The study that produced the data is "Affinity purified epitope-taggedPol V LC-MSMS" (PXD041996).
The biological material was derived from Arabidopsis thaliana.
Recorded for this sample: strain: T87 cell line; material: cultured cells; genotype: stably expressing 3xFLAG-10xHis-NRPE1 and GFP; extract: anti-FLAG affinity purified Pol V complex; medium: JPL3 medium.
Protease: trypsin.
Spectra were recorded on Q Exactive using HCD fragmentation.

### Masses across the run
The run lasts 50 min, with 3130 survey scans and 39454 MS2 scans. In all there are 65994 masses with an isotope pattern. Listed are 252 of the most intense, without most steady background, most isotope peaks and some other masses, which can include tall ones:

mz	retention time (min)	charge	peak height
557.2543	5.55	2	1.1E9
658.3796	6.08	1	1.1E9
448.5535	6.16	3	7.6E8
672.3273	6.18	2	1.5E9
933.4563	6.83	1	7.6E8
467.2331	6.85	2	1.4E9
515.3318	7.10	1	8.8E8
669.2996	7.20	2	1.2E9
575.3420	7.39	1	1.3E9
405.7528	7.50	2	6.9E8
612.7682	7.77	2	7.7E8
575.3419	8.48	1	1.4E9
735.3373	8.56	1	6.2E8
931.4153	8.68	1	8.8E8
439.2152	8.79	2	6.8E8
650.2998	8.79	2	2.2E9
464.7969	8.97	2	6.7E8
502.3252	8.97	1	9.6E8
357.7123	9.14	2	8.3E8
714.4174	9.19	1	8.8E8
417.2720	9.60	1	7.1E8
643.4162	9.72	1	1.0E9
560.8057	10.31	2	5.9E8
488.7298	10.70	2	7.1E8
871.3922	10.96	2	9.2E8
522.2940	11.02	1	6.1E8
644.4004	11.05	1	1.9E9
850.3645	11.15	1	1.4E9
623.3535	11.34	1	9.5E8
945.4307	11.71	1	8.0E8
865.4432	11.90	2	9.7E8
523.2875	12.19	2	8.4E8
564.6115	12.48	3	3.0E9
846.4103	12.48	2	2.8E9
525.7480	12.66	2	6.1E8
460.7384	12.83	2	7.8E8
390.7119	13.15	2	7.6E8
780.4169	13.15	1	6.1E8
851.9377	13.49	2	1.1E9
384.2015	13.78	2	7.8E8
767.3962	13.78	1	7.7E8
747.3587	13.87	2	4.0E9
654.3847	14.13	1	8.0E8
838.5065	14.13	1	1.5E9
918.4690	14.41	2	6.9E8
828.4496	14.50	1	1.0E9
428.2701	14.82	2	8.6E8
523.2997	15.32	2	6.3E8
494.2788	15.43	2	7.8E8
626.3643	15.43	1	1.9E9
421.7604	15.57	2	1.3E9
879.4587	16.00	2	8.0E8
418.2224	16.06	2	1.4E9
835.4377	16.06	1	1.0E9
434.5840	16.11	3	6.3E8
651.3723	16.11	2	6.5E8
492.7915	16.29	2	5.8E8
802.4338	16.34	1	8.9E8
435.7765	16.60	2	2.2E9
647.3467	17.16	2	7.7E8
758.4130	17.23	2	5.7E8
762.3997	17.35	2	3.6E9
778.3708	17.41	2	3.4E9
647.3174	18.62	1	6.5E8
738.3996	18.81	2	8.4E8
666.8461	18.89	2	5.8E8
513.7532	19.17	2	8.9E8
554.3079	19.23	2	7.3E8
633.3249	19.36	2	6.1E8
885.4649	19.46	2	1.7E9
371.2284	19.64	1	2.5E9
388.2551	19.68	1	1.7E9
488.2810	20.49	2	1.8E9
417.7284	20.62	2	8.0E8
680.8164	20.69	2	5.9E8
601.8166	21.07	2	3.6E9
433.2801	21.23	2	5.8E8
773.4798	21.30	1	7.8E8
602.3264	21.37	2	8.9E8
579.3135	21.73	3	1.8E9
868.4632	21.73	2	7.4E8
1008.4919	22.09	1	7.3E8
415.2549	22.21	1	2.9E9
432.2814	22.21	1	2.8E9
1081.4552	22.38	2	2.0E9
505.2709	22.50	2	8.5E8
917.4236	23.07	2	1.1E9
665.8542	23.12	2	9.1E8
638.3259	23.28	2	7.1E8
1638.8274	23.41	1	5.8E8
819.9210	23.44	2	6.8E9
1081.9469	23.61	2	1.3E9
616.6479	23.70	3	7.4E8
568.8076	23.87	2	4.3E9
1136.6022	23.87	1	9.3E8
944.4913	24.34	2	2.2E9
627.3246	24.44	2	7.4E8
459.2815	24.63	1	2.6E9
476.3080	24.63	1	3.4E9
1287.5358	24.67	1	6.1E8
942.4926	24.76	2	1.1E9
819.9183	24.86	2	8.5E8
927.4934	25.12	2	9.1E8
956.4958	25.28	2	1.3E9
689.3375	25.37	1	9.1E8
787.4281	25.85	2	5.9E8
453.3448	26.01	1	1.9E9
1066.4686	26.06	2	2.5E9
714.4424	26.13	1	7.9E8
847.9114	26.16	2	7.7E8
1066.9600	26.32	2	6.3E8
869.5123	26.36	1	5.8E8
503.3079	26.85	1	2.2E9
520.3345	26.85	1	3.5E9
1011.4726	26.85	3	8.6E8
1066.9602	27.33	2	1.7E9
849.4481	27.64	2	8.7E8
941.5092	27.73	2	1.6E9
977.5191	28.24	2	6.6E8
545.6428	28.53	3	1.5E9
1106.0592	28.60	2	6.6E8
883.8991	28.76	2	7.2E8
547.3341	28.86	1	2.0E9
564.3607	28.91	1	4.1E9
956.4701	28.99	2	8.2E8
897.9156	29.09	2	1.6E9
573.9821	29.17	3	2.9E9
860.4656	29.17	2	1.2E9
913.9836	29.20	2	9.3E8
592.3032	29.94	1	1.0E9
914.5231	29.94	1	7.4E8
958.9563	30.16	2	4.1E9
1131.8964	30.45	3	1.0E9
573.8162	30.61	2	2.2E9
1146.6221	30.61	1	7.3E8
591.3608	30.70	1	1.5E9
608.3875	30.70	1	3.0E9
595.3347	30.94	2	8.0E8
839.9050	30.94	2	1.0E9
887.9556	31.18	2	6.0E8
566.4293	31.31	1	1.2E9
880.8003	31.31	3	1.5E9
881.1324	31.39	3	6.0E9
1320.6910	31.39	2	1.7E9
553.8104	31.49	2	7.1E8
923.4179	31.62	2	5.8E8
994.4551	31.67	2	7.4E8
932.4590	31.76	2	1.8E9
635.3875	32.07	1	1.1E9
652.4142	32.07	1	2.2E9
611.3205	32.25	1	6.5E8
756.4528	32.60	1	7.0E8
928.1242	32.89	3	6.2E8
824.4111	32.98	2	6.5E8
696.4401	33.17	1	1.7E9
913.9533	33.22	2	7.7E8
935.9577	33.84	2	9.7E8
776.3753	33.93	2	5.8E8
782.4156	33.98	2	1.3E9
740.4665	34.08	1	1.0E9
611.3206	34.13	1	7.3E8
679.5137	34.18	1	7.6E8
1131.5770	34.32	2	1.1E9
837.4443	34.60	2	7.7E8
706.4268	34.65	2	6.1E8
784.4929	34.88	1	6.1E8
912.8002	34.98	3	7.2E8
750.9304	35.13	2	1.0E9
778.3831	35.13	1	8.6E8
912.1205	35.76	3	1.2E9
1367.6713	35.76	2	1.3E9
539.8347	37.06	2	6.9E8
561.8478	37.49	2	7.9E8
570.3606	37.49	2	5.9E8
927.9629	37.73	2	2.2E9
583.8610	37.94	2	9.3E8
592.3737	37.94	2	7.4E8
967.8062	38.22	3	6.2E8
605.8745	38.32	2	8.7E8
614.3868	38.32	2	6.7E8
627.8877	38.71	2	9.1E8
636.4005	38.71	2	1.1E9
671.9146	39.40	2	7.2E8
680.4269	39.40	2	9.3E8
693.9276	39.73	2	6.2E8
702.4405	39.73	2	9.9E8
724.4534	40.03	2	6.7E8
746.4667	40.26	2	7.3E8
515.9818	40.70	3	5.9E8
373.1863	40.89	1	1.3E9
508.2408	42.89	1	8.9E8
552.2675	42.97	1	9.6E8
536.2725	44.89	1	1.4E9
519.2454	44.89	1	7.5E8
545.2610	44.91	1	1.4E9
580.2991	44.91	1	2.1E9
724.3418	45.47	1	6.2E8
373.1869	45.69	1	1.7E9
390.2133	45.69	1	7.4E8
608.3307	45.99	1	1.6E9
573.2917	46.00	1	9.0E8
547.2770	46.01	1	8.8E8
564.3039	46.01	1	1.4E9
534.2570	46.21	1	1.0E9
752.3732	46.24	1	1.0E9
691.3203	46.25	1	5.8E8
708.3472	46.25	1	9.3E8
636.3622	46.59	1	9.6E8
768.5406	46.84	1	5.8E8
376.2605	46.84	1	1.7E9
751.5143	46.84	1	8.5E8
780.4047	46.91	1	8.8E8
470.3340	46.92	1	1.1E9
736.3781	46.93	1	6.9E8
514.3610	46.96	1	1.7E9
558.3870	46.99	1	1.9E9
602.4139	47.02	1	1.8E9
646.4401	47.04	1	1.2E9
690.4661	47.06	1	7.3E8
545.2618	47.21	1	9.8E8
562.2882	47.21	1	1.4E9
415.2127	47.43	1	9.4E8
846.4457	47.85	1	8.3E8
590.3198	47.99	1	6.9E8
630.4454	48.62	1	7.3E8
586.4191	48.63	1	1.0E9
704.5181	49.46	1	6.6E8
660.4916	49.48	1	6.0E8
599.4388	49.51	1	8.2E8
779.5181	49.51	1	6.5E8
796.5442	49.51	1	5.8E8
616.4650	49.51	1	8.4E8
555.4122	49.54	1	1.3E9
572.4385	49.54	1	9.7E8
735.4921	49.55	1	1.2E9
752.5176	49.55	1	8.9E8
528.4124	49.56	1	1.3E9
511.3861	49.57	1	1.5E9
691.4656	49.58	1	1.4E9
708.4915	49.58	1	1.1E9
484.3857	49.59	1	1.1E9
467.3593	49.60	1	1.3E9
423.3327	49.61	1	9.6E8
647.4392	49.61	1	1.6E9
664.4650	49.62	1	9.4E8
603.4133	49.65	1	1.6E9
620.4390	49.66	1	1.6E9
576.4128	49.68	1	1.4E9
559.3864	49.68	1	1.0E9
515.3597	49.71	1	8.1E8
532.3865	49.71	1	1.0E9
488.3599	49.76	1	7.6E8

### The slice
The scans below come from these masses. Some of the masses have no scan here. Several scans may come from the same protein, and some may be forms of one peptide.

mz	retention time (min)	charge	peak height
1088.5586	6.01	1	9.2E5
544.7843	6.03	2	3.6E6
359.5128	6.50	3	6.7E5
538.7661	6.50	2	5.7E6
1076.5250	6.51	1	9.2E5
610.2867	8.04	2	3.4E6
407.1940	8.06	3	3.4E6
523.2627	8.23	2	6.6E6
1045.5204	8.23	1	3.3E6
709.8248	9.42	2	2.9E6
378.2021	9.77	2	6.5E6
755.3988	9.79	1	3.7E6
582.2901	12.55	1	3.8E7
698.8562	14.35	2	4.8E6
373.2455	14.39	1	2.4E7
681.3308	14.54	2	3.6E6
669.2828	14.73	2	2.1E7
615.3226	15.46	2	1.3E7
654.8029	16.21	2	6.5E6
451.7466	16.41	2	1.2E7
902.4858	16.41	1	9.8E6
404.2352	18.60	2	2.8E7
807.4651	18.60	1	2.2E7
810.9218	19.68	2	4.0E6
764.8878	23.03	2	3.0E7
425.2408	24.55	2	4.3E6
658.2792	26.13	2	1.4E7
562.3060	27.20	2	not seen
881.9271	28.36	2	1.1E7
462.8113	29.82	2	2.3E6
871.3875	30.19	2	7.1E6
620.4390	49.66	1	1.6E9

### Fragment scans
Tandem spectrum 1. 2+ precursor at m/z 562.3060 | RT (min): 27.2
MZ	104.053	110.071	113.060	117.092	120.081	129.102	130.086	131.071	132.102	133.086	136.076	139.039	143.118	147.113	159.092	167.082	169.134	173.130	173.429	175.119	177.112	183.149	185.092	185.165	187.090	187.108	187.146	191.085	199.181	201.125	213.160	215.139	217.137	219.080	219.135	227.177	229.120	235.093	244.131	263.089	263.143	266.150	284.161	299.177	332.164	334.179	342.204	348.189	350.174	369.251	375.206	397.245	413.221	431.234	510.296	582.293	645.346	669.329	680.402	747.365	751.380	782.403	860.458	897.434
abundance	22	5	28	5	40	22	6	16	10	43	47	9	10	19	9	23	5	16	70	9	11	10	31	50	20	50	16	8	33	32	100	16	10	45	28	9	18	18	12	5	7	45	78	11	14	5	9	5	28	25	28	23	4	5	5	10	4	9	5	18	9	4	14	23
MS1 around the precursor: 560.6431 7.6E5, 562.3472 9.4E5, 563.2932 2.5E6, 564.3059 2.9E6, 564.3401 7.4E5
ID: LIDLSSFSNK (90%)
Fragment assignments: 147.113: y1, 348.189: y3, 582.293: y5, 669.329: y6, 782.403: y7, 897.434: y8, 227.177: b2, 342.204: b3, 129.102: y1-18, 130.086: y1-17, 244.131: y2-17, 199.181: a2, 120.081: imm(F)

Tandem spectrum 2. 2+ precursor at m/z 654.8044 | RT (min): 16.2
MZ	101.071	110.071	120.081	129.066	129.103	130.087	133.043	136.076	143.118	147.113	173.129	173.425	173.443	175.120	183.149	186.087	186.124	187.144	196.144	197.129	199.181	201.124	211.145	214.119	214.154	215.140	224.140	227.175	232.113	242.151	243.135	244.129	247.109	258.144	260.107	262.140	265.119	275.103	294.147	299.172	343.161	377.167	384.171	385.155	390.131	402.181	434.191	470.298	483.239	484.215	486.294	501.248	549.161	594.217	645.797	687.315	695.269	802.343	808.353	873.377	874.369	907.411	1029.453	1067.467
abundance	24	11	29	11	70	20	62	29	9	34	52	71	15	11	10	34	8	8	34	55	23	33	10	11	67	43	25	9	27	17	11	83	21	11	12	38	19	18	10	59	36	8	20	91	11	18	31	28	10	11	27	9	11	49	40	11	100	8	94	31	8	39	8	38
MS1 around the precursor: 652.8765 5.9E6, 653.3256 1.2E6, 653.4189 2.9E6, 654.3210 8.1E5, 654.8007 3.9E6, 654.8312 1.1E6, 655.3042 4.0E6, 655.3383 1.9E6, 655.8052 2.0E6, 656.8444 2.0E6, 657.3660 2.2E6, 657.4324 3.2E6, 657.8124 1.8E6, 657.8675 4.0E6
ID: QLC[+57.0215]VITC[+57.0215]GDDK (99%)
Fragment assignments: 147.113: y1, 262.140: y2, 377.167: y3, 434.191: y4, 594.217: y5, 695.269: y6, 808.353: y7, 907.411: y8, 1067.467: y9, 242.151: b2, 402.181: b3, 501.248: b4, 129.103: y1-18, 130.087: y1-17, 244.129: y2-18, 224.140: b2-18, 384.171: b3-18, 385.155: b3-17, 483.239: b4-18, 484.215: b4-17, 1029.453: b9-18, 101.071: a1, 214.154: a2, 645.797: parent-18(2+), 187.144: int(IT-28), 197.129: int(IT-18), 215.140: int(IT), 232.113: int(C[+57.0215]V-28), 260.107: int(C[+57.0215]V), 133.043: imm(C(cam))

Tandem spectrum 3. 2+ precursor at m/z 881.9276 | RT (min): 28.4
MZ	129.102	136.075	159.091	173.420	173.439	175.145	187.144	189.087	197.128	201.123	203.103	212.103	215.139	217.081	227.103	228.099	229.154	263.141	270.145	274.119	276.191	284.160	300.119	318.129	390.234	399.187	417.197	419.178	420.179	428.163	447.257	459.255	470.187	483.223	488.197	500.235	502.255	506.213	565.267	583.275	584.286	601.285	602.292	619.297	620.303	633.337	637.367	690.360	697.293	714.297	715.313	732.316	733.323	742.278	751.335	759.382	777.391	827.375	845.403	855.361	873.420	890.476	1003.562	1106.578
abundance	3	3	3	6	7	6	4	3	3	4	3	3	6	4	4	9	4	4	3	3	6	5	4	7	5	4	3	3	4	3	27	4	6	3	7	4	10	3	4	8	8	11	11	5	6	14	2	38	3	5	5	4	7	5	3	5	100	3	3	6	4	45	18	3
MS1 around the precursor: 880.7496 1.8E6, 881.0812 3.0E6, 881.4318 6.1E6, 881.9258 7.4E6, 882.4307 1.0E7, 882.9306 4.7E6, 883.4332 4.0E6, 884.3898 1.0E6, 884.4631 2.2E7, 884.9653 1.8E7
ID: unknown

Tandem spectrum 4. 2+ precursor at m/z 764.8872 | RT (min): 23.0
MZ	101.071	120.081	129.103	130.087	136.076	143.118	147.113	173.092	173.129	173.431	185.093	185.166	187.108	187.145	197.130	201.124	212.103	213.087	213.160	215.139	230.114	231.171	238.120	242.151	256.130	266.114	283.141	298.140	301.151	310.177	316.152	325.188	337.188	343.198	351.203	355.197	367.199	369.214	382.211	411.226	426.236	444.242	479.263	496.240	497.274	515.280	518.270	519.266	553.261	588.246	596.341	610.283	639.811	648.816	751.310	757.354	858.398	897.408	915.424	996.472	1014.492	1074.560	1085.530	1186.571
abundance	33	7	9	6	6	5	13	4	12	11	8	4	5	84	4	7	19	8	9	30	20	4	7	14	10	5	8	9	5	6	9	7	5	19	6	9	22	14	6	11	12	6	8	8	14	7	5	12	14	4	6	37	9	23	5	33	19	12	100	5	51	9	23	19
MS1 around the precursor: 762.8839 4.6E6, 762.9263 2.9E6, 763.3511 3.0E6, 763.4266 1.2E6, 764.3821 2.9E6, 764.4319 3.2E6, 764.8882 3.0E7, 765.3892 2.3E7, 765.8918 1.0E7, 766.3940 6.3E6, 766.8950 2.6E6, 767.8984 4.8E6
ID: TLQTAVGTFGGEGYK (99%)
Fragment assignments: 147.113: y1, 310.177: y2, 367.199: y3, 496.240: y4, 553.261: y5, 610.283: y6, 757.354: y7, 858.398: y8, 915.424: y9, 1014.492: y10, 1085.530: y11, 1186.571: y12, 215.139: b2, 343.198: b3, 444.242: b4, 515.280: b5, 129.103: y1-18, 130.087: y1-17, 897.408: y9-18, 996.472: y10-18, 648.816: y13-18(2+), 197.130: b2-18, 325.188: b3-18, 426.236: b4-18, 497.274: b5-18, 596.341: b6-18, 187.145: a2, 173.092: int(TA), 212.103: int(QT-18), 230.114: int(QT), 242.151: int(LQ), 283.141: int(QTA-18), 301.151: int(QTA), 101.071: imm(Q), 120.081: imm(F), 136.076: imm(Y)

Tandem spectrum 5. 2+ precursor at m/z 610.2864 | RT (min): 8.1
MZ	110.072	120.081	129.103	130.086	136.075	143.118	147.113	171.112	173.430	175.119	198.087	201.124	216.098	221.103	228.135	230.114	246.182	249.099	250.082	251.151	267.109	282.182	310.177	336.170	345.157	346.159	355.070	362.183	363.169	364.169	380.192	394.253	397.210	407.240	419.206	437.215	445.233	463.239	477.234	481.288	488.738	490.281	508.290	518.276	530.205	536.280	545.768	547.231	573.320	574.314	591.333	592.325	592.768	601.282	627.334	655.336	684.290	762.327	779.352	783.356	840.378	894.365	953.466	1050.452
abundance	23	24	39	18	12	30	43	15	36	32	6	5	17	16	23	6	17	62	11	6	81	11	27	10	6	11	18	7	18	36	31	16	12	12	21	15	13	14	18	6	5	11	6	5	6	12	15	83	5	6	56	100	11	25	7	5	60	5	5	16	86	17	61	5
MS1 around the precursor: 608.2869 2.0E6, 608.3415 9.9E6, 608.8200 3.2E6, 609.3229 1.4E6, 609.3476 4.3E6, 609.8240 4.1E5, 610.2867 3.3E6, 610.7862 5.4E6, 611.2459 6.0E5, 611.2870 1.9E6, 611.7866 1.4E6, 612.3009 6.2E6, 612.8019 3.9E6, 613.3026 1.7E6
ID: EHLGVHPC[+57.0215]DR (99%)
Fragment assignments: 175.119: y1, 547.231: y4, 684.290: y5, 783.356: y6, 840.378: y7, 953.466: y8, 477.234: y8(2+), 545.768: y9(2+), 267.109: b2, 380.192: b3, 437.215: b4, 536.280: b5, 530.205: y4-17, 249.099: b2-18, 362.183: b3-18, 419.206: b4-18, 518.276: b5-18, 655.336: b6-18, 508.290: a5, 601.282: parent-18(2+), 143.118: int(LG-28), 171.112: int(LG), 251.151: int(HL), 407.240: int(HLGV), 110.072: imm(H)

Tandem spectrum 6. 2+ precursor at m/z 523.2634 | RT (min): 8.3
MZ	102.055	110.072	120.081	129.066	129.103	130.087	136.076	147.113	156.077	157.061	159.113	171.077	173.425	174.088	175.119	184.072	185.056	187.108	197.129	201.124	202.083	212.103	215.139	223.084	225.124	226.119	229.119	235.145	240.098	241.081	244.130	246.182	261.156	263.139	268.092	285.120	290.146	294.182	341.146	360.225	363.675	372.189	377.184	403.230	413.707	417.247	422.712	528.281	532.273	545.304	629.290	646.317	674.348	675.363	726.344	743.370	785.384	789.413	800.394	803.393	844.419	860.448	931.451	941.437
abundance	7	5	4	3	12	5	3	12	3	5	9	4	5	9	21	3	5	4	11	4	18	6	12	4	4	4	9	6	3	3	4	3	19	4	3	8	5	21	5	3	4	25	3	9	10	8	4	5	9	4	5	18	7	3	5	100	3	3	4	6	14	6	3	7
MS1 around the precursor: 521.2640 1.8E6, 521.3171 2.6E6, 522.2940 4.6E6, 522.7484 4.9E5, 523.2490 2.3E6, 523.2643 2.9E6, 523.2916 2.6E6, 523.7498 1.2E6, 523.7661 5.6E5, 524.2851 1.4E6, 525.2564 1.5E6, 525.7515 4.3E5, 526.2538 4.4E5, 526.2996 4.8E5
ID: ELEEQGNVK (99%)
Fragment assignments: 147.113: y1, 246.182: y2, 360.225: y3, 417.247: y4, 545.304: y5, 674.348: y6, 803.393: y7, 129.103: y1-18, 130.087: y1-17, 528.281: y5-17, 785.384: y7-18, 225.124: b2-18, 102.055: a1, 215.139: a2

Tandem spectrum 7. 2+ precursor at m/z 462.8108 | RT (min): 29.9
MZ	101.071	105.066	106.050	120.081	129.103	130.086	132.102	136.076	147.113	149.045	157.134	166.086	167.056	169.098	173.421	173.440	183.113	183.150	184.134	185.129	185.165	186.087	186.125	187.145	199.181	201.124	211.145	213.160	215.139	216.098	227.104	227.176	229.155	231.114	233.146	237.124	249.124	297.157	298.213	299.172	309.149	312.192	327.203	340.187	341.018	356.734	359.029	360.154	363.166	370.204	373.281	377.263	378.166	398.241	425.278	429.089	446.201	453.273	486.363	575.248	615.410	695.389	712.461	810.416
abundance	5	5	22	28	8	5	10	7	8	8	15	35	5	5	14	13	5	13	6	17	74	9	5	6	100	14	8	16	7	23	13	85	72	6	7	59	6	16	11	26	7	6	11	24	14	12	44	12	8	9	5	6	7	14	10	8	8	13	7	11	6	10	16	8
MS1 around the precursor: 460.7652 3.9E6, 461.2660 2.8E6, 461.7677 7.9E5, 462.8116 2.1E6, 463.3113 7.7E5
ID: LVPELLLK (90%)
Fragment assignments: 147.113: y1, 373.281: y3, 486.363: y4, 615.410: y5, 712.461: y6, 356.734: y6(2+), 213.160: b2, 129.103: y1-18, 130.086: y1-17, 185.165: a2

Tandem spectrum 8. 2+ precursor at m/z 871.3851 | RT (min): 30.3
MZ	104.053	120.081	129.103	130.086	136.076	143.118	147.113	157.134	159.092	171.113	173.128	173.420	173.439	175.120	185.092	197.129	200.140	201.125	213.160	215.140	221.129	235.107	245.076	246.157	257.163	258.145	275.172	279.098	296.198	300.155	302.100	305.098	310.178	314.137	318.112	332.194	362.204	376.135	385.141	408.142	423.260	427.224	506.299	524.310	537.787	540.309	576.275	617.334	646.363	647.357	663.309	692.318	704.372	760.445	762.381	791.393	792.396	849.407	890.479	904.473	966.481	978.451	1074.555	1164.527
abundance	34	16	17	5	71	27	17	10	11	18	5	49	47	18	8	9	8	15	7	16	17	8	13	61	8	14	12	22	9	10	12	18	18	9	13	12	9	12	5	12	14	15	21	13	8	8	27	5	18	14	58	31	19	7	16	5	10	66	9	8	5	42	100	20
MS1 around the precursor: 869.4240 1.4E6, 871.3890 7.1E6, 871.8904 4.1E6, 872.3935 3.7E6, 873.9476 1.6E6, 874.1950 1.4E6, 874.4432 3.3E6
ID: GLYDEWESVSGTGDAR (90%)
Fragment assignments: 175.120: y1, 246.157: y2, 576.275: y6, 663.309: y7, 762.381: y8, 849.407: y9, 978.451: y10, 1164.527: y11, 171.113: b2, 143.118: a2, 408.142: int(YDE), 136.076: imm(Y), 159.092: imm(W)

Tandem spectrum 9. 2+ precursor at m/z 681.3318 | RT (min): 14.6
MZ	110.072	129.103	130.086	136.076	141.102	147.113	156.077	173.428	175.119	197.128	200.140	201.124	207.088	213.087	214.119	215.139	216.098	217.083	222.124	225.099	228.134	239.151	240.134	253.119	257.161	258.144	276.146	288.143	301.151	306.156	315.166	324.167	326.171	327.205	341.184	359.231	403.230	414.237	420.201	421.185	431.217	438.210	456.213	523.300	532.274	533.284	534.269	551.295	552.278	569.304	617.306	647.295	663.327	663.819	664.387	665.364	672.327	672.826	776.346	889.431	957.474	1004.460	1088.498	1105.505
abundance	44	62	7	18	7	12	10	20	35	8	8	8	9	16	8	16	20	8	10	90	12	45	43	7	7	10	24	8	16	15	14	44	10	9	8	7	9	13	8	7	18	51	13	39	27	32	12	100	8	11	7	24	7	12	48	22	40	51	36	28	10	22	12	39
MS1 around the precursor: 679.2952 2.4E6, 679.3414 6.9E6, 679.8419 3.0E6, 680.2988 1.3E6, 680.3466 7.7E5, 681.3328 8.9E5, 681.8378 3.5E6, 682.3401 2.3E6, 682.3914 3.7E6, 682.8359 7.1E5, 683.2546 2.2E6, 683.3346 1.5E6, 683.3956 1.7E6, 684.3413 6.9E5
ID: QKTDLEDELDR (99%)
Fragment assignments: 175.119: y1, 403.230: y3, 532.274: y4, 647.295: y5, 776.346: y6, 889.431: y7, 1004.460: y8, 1105.505: y9, 617.306: y10(2+), 257.161: b2, 239.151: b2-18, 240.134: b2-17, 341.184: b3-17, 456.213: b4-17, 569.304: b5-17, 672.327: parent-18(2+), 672.826: parent-17(2+)

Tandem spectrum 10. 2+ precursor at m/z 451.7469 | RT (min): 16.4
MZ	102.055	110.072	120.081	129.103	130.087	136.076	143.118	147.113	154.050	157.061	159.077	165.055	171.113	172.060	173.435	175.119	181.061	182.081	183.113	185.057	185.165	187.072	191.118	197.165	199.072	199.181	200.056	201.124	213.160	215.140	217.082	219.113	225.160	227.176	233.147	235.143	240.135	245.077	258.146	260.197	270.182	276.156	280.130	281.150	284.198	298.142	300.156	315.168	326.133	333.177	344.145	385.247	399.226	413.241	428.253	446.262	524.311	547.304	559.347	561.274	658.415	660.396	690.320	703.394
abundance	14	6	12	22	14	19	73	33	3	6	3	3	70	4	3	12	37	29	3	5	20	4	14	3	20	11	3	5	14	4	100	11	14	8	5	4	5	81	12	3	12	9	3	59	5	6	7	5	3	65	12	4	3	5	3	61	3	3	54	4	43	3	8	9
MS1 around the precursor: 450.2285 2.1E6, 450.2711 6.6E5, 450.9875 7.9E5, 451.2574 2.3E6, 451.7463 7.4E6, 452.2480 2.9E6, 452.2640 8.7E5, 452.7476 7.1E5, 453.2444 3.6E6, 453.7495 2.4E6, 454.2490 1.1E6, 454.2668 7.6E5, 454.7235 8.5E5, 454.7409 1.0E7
ID: DEVLLGEK (99%)
Fragment assignments: 147.113: y1, 276.156: y2, 333.177: y3, 446.262: y4, 559.347: y5, 658.415: y6, 245.077: b2, 344.145: b3, 129.103: y1-18, 130.087: y1-17, 258.146: y2-18, 315.168: y3-18, 428.253: y4-18, 326.133: b3-18, 217.082: a2, 143.118: int(LG-28), 159.077: int(GE-28), 171.113: int(LG), 185.165: int(VL-28), 187.072: int(GE), 199.181: int(LL-28), 213.160: int(VL), 227.176: int(LL), 284.198: int(LLG), 300.156: int(LGE), 413.241: int(LLGE), 102.055: imm(E)

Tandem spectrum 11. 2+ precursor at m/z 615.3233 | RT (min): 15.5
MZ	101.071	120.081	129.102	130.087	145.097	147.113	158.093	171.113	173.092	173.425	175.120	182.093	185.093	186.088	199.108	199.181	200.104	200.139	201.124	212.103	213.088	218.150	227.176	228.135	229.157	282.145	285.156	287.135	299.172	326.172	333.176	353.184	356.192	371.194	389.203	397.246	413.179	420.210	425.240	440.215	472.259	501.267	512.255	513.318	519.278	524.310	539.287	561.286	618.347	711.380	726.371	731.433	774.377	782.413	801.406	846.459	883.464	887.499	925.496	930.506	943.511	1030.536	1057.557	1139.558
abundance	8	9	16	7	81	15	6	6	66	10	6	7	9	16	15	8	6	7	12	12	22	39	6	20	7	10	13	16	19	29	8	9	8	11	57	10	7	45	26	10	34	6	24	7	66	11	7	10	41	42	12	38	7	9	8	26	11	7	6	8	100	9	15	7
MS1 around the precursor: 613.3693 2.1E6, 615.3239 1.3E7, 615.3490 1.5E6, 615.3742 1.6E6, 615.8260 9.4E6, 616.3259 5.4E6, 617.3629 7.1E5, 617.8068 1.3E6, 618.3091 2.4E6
ID: TANPDLVVSDAK (99%)
Fragment assignments: 147.113: y1, 218.150: y2, 333.176: y3, 420.210: y4, 519.278: y5, 618.347: y6, 731.433: y7, 846.459: y8, 943.511: y9, 472.259: y9(2+), 1057.557: y10, 173.092: b2, 287.135: b3, 129.102: y1-18, 130.087: y1-17, 200.139: y2-18, 201.124: y2-17, 501.267: y5-18, 925.496: y9-18, 145.097: a2, 158.093: int(AN-28), 185.093: int(PD-28), 186.088: int(AN), 212.103: int(NP), 213.088: int(PD), 326.172: int(PDL), 425.240: int(PDLV), 440.215: int(NPDL), 524.310: int(PDLVV)

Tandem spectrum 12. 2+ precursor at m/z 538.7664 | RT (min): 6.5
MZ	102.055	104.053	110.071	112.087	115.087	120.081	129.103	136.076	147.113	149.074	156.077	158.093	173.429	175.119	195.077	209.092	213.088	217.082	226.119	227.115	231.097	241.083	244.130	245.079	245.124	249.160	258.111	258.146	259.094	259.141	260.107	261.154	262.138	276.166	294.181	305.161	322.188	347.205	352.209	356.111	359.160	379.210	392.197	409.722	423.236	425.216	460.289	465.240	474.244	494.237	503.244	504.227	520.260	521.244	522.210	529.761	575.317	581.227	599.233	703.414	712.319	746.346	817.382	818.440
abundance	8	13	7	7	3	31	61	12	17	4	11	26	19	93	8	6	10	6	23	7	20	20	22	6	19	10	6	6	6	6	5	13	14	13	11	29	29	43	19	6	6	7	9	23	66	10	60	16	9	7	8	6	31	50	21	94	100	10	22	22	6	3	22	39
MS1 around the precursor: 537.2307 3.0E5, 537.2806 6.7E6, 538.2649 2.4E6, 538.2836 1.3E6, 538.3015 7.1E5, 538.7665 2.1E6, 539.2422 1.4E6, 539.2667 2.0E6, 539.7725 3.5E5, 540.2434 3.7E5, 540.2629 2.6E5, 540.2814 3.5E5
ID: EEDKDIATR (99%)
Fragment assignments: 175.119: y1, 276.166: y2, 347.205: y3, 460.289: y4, 575.317: y5, 703.414: y6, 352.209: y6(2+), 818.440: y7, 409.722: y7(2+), 474.244: y8(2+), 259.094: b2, 158.093: y1-17, 259.141: y2-17, 465.240: y8-18(2+), 241.083: b2-18, 356.111: b3-18, 599.233: b5-18, 712.319: b6-18, 102.055: a1, 231.097: a2, 529.761: parent-18(2+), 217.082: int(ED-28), 244.130: int(DK), 245.079: int(ED), 359.160: int(DKD), 112.087: imm(R-17)

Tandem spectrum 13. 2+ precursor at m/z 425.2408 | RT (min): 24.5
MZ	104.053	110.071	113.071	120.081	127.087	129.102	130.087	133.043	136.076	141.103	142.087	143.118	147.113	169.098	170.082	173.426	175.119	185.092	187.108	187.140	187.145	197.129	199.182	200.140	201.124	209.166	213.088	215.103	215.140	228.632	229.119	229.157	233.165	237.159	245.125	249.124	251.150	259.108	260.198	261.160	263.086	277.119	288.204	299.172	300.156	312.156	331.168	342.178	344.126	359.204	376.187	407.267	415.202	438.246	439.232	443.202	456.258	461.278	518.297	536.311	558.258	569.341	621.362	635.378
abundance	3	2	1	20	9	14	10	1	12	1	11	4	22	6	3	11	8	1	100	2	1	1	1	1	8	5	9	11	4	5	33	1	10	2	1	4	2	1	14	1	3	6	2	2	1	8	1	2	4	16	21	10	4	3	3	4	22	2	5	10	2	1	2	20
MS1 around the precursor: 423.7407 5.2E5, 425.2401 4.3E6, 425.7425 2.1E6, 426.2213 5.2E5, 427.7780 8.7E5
ID: DVVEFIK (95%)
Fragment assignments: 147.113: y1, 260.198: y2, 407.267: y3, 536.311: y4, 635.378: y5, 215.103: b2, 129.102: y1-18, 130.087: y1-17, 518.297: y4-18, 187.108: a2, 201.124: int(VE-28), 229.119: int(VE), 233.165: int(FI-28), 249.124: int(EF-28), 259.108: int(EF-18), 261.160: int(FI), 277.119: int(EF), 376.187: int(VEF), 120.081: imm(F)

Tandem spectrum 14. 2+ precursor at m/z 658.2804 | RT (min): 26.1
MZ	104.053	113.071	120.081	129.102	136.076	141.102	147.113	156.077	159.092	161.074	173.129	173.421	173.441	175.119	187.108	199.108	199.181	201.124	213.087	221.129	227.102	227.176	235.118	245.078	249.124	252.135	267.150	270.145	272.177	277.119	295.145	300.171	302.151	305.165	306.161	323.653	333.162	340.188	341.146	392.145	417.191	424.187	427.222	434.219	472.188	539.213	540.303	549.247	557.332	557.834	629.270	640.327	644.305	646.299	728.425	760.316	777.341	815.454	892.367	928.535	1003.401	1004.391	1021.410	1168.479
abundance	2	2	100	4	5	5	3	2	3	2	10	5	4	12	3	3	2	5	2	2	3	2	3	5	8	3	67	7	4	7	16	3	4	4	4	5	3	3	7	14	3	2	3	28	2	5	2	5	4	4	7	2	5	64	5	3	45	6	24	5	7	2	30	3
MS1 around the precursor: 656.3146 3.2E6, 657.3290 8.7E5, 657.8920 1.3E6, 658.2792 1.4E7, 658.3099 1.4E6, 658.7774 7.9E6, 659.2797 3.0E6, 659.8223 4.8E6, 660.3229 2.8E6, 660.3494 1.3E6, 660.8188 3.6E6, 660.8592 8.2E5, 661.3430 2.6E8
ID: FFEDMPDQMR (99%)
Fragment assignments: 175.119: y1, 306.161: y2, 434.219: y3, 549.247: y4, 646.299: y5, 323.653: y5(2+), 777.341: y6, 892.367: y7, 1021.410: y8, 1168.479: y9, 295.145: b2, 424.187: b3, 539.213: b4, 417.191: y3-17, 629.270: y5-17, 760.316: y6-17, 1003.401: y8-18, 1004.391: y8-17, 267.150: a2, 213.087: int(PD), 245.078: int(ED), 249.124: int(FE-28), 277.119: int(FE), 341.146: int(PDQ), 392.145: int(FED), 472.188: int(MPDQ), 104.053: imm(M), 120.081: imm(F)

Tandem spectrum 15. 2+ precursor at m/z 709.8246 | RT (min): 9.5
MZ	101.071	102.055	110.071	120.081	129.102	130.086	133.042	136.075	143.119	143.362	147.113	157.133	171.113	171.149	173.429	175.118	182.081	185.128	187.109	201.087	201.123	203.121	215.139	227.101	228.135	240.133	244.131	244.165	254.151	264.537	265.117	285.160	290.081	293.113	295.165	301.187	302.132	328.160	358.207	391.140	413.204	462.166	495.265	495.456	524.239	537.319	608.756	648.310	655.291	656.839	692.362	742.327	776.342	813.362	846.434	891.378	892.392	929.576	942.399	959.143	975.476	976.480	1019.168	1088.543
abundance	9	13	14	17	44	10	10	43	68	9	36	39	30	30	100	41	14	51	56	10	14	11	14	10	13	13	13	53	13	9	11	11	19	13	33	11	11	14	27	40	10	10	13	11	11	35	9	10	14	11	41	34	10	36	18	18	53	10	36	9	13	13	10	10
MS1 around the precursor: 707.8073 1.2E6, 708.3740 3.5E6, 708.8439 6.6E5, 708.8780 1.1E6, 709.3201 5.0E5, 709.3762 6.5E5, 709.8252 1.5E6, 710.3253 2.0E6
ID: LAEYEASC[+57.0215]HGPGK (99%)
Fragment assignments: 147.113: y1, 301.187: y3, 358.207: y4, 495.265: y5, 655.291: y6, 742.327: y7, 813.362: y8, 942.399: y9, 185.128: b2, 129.102: y1-18, 130.086: y1-17, 187.109: y2-17, 608.756: y11-18(2+), 157.133: a2, 102.055: imm(E), 110.071: imm(H), 133.042: imm(C(cam)), 136.075: imm(Y)

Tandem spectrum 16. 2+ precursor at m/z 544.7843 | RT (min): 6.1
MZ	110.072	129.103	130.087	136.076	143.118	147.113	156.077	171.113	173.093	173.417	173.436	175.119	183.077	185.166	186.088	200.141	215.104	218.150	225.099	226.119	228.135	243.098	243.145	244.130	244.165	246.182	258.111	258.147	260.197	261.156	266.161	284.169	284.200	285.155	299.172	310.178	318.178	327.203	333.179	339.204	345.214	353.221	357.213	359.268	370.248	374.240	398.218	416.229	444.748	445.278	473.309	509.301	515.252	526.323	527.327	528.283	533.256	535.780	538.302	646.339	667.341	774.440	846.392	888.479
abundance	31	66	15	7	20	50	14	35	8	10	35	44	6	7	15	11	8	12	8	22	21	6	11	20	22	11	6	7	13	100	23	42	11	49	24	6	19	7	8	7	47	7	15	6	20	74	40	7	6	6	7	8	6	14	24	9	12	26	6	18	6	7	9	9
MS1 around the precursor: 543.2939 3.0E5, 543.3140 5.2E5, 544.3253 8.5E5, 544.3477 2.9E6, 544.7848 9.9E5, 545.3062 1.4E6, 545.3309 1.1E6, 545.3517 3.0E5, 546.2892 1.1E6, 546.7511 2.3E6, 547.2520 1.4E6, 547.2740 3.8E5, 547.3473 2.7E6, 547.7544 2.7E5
ID: EANKLEQEK (90%)
Fragment assignments: 147.113: y1, 533.256: y4, 646.339: y5, 774.440: y6, 888.479: y7, 444.748: y7(2+), 129.103: y1-18, 130.087: y1-17, 258.147: y2-18, 515.252: y4-18, 183.077: b2-18, 538.302: b5-18, 667.341: b6-18, 173.093: a2, 535.780: parent-18(2+)

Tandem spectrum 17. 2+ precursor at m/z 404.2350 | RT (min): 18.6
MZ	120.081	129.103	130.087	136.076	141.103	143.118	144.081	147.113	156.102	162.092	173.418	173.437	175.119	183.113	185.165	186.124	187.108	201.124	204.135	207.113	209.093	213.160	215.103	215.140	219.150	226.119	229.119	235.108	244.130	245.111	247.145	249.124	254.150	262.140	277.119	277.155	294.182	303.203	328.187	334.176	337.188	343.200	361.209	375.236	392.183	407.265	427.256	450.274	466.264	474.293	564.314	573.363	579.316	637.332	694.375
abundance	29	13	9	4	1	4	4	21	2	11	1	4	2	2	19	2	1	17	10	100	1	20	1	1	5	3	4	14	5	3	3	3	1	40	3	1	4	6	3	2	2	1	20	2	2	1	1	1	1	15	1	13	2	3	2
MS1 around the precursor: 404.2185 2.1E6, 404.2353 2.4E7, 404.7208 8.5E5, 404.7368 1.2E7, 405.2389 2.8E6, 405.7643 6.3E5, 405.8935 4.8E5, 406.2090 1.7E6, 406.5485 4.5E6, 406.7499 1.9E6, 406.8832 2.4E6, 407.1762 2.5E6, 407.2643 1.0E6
ID: SFVLVDK (98%)
Fragment assignments: 147.113: y1, 262.140: y2, 361.209: y3, 474.293: y4, 573.363: y5, 235.108: b2, 334.176: b3, 129.103: y1-18, 130.087: y1-17, 244.130: y2-18, 245.111: y2-17, 343.200: y3-18, 207.113: a2, 185.165: int(VL-28), 187.108: int(VD-28), 213.160: int(VL), 215.103: int(VD), 219.150: int(FV-28), 247.145: int(FV), 328.187: int(LVD), 427.256: int(VLVD), 120.081: imm(F)

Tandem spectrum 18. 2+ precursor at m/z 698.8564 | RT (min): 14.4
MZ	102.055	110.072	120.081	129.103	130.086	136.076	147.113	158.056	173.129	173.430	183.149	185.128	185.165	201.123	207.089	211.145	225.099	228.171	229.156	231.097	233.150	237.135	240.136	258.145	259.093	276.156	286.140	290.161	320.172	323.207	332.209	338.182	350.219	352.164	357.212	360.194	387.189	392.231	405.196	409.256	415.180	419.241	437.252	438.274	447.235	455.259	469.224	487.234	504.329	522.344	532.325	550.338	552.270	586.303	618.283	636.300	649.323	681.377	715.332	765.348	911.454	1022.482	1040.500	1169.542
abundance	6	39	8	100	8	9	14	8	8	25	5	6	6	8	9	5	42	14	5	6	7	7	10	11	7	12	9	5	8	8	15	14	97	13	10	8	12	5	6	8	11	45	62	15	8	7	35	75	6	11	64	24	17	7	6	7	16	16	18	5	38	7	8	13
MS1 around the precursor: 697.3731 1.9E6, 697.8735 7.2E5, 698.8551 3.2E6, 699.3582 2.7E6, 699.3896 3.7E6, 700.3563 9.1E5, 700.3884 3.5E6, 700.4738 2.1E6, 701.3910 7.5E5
ID: VKEEPVYFEEK (99%)
Fragment assignments: 147.113: y1, 276.156: y2, 405.196: y3, 552.270: y4, 715.332: y5, 911.454: y7, 1040.500: y8, 1169.542: y9, 649.323: y10(2+), 228.171: b2, 357.212: b3, 129.103: y1-18, 130.086: y1-17, 258.145: y2-18, 387.189: y3-18, 1022.482: y8-18, 211.145: b2-17, 469.224: b4-17, 360.194: int(PVY), 636.300: int(PVYFE), 765.348: int(PVYFEE), 102.055: imm(E), 120.081: imm(F), 136.076: imm(Y)

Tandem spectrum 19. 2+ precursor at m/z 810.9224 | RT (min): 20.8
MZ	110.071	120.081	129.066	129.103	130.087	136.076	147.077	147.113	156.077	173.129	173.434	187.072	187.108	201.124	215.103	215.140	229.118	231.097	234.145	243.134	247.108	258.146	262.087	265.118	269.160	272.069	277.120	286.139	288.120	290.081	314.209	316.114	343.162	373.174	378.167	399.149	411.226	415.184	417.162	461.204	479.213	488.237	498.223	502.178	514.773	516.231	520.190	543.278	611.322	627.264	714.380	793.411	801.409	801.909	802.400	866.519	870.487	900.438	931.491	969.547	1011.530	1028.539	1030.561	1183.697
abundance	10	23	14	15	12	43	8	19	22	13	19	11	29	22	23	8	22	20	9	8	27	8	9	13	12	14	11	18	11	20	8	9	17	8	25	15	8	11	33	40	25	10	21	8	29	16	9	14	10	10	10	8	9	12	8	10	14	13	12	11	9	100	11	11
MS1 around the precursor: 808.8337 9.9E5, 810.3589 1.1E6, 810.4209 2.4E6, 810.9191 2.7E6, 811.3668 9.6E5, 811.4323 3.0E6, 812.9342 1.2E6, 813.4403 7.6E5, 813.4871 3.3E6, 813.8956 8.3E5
ID: EC[+57.0215]FTLVRPLNNEK as its M+1 isotope (99%)
Fragment assignments: 147.113: y1, 714.380: y6, 870.487: y7, 969.547: y8, 1183.697: y10, 290.081: b2, 129.103: y1-18, 130.087: y1-17, 258.146: y2-18, 373.174: y3-17, 272.069: b2-18, 520.190: b4-18, 262.087: a2, 801.409: parent-18(2+), 801.909: parent-17(2+), 120.081: imm(F)

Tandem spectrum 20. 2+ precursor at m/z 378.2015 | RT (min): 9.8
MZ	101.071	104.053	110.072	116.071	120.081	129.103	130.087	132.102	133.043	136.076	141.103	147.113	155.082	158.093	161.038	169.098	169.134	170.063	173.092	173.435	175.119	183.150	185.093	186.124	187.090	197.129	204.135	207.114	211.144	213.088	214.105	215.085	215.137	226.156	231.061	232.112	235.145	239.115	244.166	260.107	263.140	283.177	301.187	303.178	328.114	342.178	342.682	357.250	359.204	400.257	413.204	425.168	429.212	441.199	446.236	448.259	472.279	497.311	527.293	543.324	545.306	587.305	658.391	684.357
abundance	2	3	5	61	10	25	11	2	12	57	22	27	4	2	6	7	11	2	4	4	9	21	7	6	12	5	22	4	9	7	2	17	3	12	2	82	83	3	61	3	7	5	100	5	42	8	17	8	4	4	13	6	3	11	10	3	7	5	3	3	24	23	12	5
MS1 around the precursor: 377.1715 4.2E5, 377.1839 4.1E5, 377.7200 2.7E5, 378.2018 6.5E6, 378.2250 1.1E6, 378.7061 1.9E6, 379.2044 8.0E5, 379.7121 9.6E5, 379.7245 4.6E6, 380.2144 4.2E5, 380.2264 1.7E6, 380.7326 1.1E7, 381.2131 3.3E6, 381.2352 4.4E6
ID: APDDLPK (99%)
Fragment assignments: 147.113: y1, 244.166: y2, 357.250: y3, 472.279: y4, 587.305: y5, 684.357: y6, 342.682: y6(2+), 169.098: b2, 129.103: y1-18, 130.087: y1-17, 226.156: y2-18, 141.103: a2

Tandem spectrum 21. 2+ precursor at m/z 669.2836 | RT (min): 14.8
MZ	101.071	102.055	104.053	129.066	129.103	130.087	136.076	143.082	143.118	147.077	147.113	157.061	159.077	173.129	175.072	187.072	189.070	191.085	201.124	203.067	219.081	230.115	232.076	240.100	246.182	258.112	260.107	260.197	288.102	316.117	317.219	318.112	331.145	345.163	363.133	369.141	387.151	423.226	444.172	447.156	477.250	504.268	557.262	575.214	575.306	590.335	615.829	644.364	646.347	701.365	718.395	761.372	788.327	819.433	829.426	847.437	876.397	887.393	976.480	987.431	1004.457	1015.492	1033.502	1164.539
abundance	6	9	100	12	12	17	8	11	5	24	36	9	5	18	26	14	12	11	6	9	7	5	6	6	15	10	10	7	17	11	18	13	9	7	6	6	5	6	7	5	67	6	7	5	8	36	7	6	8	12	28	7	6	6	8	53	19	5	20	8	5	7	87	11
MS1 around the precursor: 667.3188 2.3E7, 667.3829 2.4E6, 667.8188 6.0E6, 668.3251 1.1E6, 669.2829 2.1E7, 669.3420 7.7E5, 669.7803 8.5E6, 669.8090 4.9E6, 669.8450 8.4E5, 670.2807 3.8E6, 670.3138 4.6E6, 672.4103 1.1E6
ID: SDMQDDAADEIK (99%)
Fragment assignments: 147.113: y1, 260.197: y2, 504.268: y4, 575.306: y5, 646.347: y6, 761.372: y7, 876.397: y8, 1004.457: y9, 203.067: b2, 129.103: y1-18, 130.087: y1-17, 987.431: y9-17, 175.072: a2, 258.112: int(DAA), 316.117: int(ADE), 387.151: int(AADE), 101.071: imm(Q), 102.055: imm(E), 104.053: imm(M)

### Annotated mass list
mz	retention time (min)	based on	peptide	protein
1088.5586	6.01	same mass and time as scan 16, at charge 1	EANKLEQEK	GBPL3
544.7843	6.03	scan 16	EANKLEQEK	GBPL3
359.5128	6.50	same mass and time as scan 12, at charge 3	EEDKDIATR	Phosphoglycerate mutase family protein (F4IBB0)
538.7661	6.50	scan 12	EEDKDIATR	Phosphoglycerate mutase family protein (F4IBB0)
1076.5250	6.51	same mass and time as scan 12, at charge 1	EEDKDIATR	Phosphoglycerate mutase family protein (F4IBB0)
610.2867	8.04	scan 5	EHLGVHPC[+57.0215]DR	Phosphoglycerate mutase family protein (F4IBB0)
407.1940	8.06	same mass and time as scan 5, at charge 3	EHLGVHPC[+57.0215]DR	Phosphoglycerate mutase family protein (F4IBB0)
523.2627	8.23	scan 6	ELEEQGNVK	At4g02820
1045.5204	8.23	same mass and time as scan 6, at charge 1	ELEEQGNVK	At4g02820
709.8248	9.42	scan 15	LAEYEASC[+57.0215]HGPGK	GBPL3
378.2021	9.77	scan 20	APDDLPK	TPL (or a close relative)
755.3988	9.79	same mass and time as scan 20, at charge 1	APDDLPK	TPL (or a close relative)
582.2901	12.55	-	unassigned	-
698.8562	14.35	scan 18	VKEEPVYFEEK	HIT4
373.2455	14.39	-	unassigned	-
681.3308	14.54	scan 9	QKTDLEDELDR	GBPL3
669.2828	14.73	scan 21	SDMQDDAADEIK	GRF2
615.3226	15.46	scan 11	TANPDLVVSDAK	CLPT2
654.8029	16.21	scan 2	QLC[+57.0215]VITC[+57.0215]GDDK	TPL (or a close relative)
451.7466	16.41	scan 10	DEVLLGEK	At4g02820
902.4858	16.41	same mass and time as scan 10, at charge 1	DEVLLGEK	At4g02820
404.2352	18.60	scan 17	SFVLVDK	Phosphoglycerate mutase family protein (F4IBB0)
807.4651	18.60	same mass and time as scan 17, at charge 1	SFVLVDK	Phosphoglycerate mutase family protein (F4IBB0)
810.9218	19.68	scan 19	EC[+57.0215]FTLVRPLNNEK as its M+1 isotope	GBPL3
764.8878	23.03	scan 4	TLQTAVGTFGGEGYK	Phosphoglycerate mutase family protein (F4IBB0)
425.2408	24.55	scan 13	DVVEFIK	NUP205
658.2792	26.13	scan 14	FFEDMPDQMR	At4g02820
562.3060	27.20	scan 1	LIDLSSFSNK	NUP205
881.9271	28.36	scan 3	unassigned	-
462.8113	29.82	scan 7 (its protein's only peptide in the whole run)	LVPELLLK	ICME (rests on one peptide)
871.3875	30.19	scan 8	GLYDEWESVSGTGDAR	At4g02820
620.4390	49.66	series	probably a PEG-type polymer or detergent, in a series with steps of C2H4O	-

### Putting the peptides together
- Scans 1 and 13: 2 peptides of Nuclear pore complex protein NUP205 (NUP205, F4KBW6). These scans cover residues 1143-1152 and 1551-1557 of its 1838 residues.
- Scans 2 and 20: 2 peptides of Protein TOPLESS (TPL, Q94AI7). These scans cover residues 340-346 and 476-486 of its 1131 residues. Each could also come from a close relative.
- Scans 4, 5, 12 and 17: 4 peptides of Phosphoglycerate mutase family protein (At1g58280, F4IBB0). These scans cover residues 111-125, 162-171, 204-212 and 267-273 of its 303 residues.
- Scans 6, 8, 10 and 14: 4 peptides of Pentatricopeptide repeat-containing protein At4g02820, mitochondrial (At4g02820, Q9SY07). These scans cover residues 151-160, 357-372, 385-392 and 452-460 of its 532 residues.
- Scans 9, 15, 16 and 19: 4 peptides of Guanylate-binding family protein (GBPL3, F4KG14). These scans cover residues 264-276, 469-481, 762-770 and 846-856 of its 1082 residues.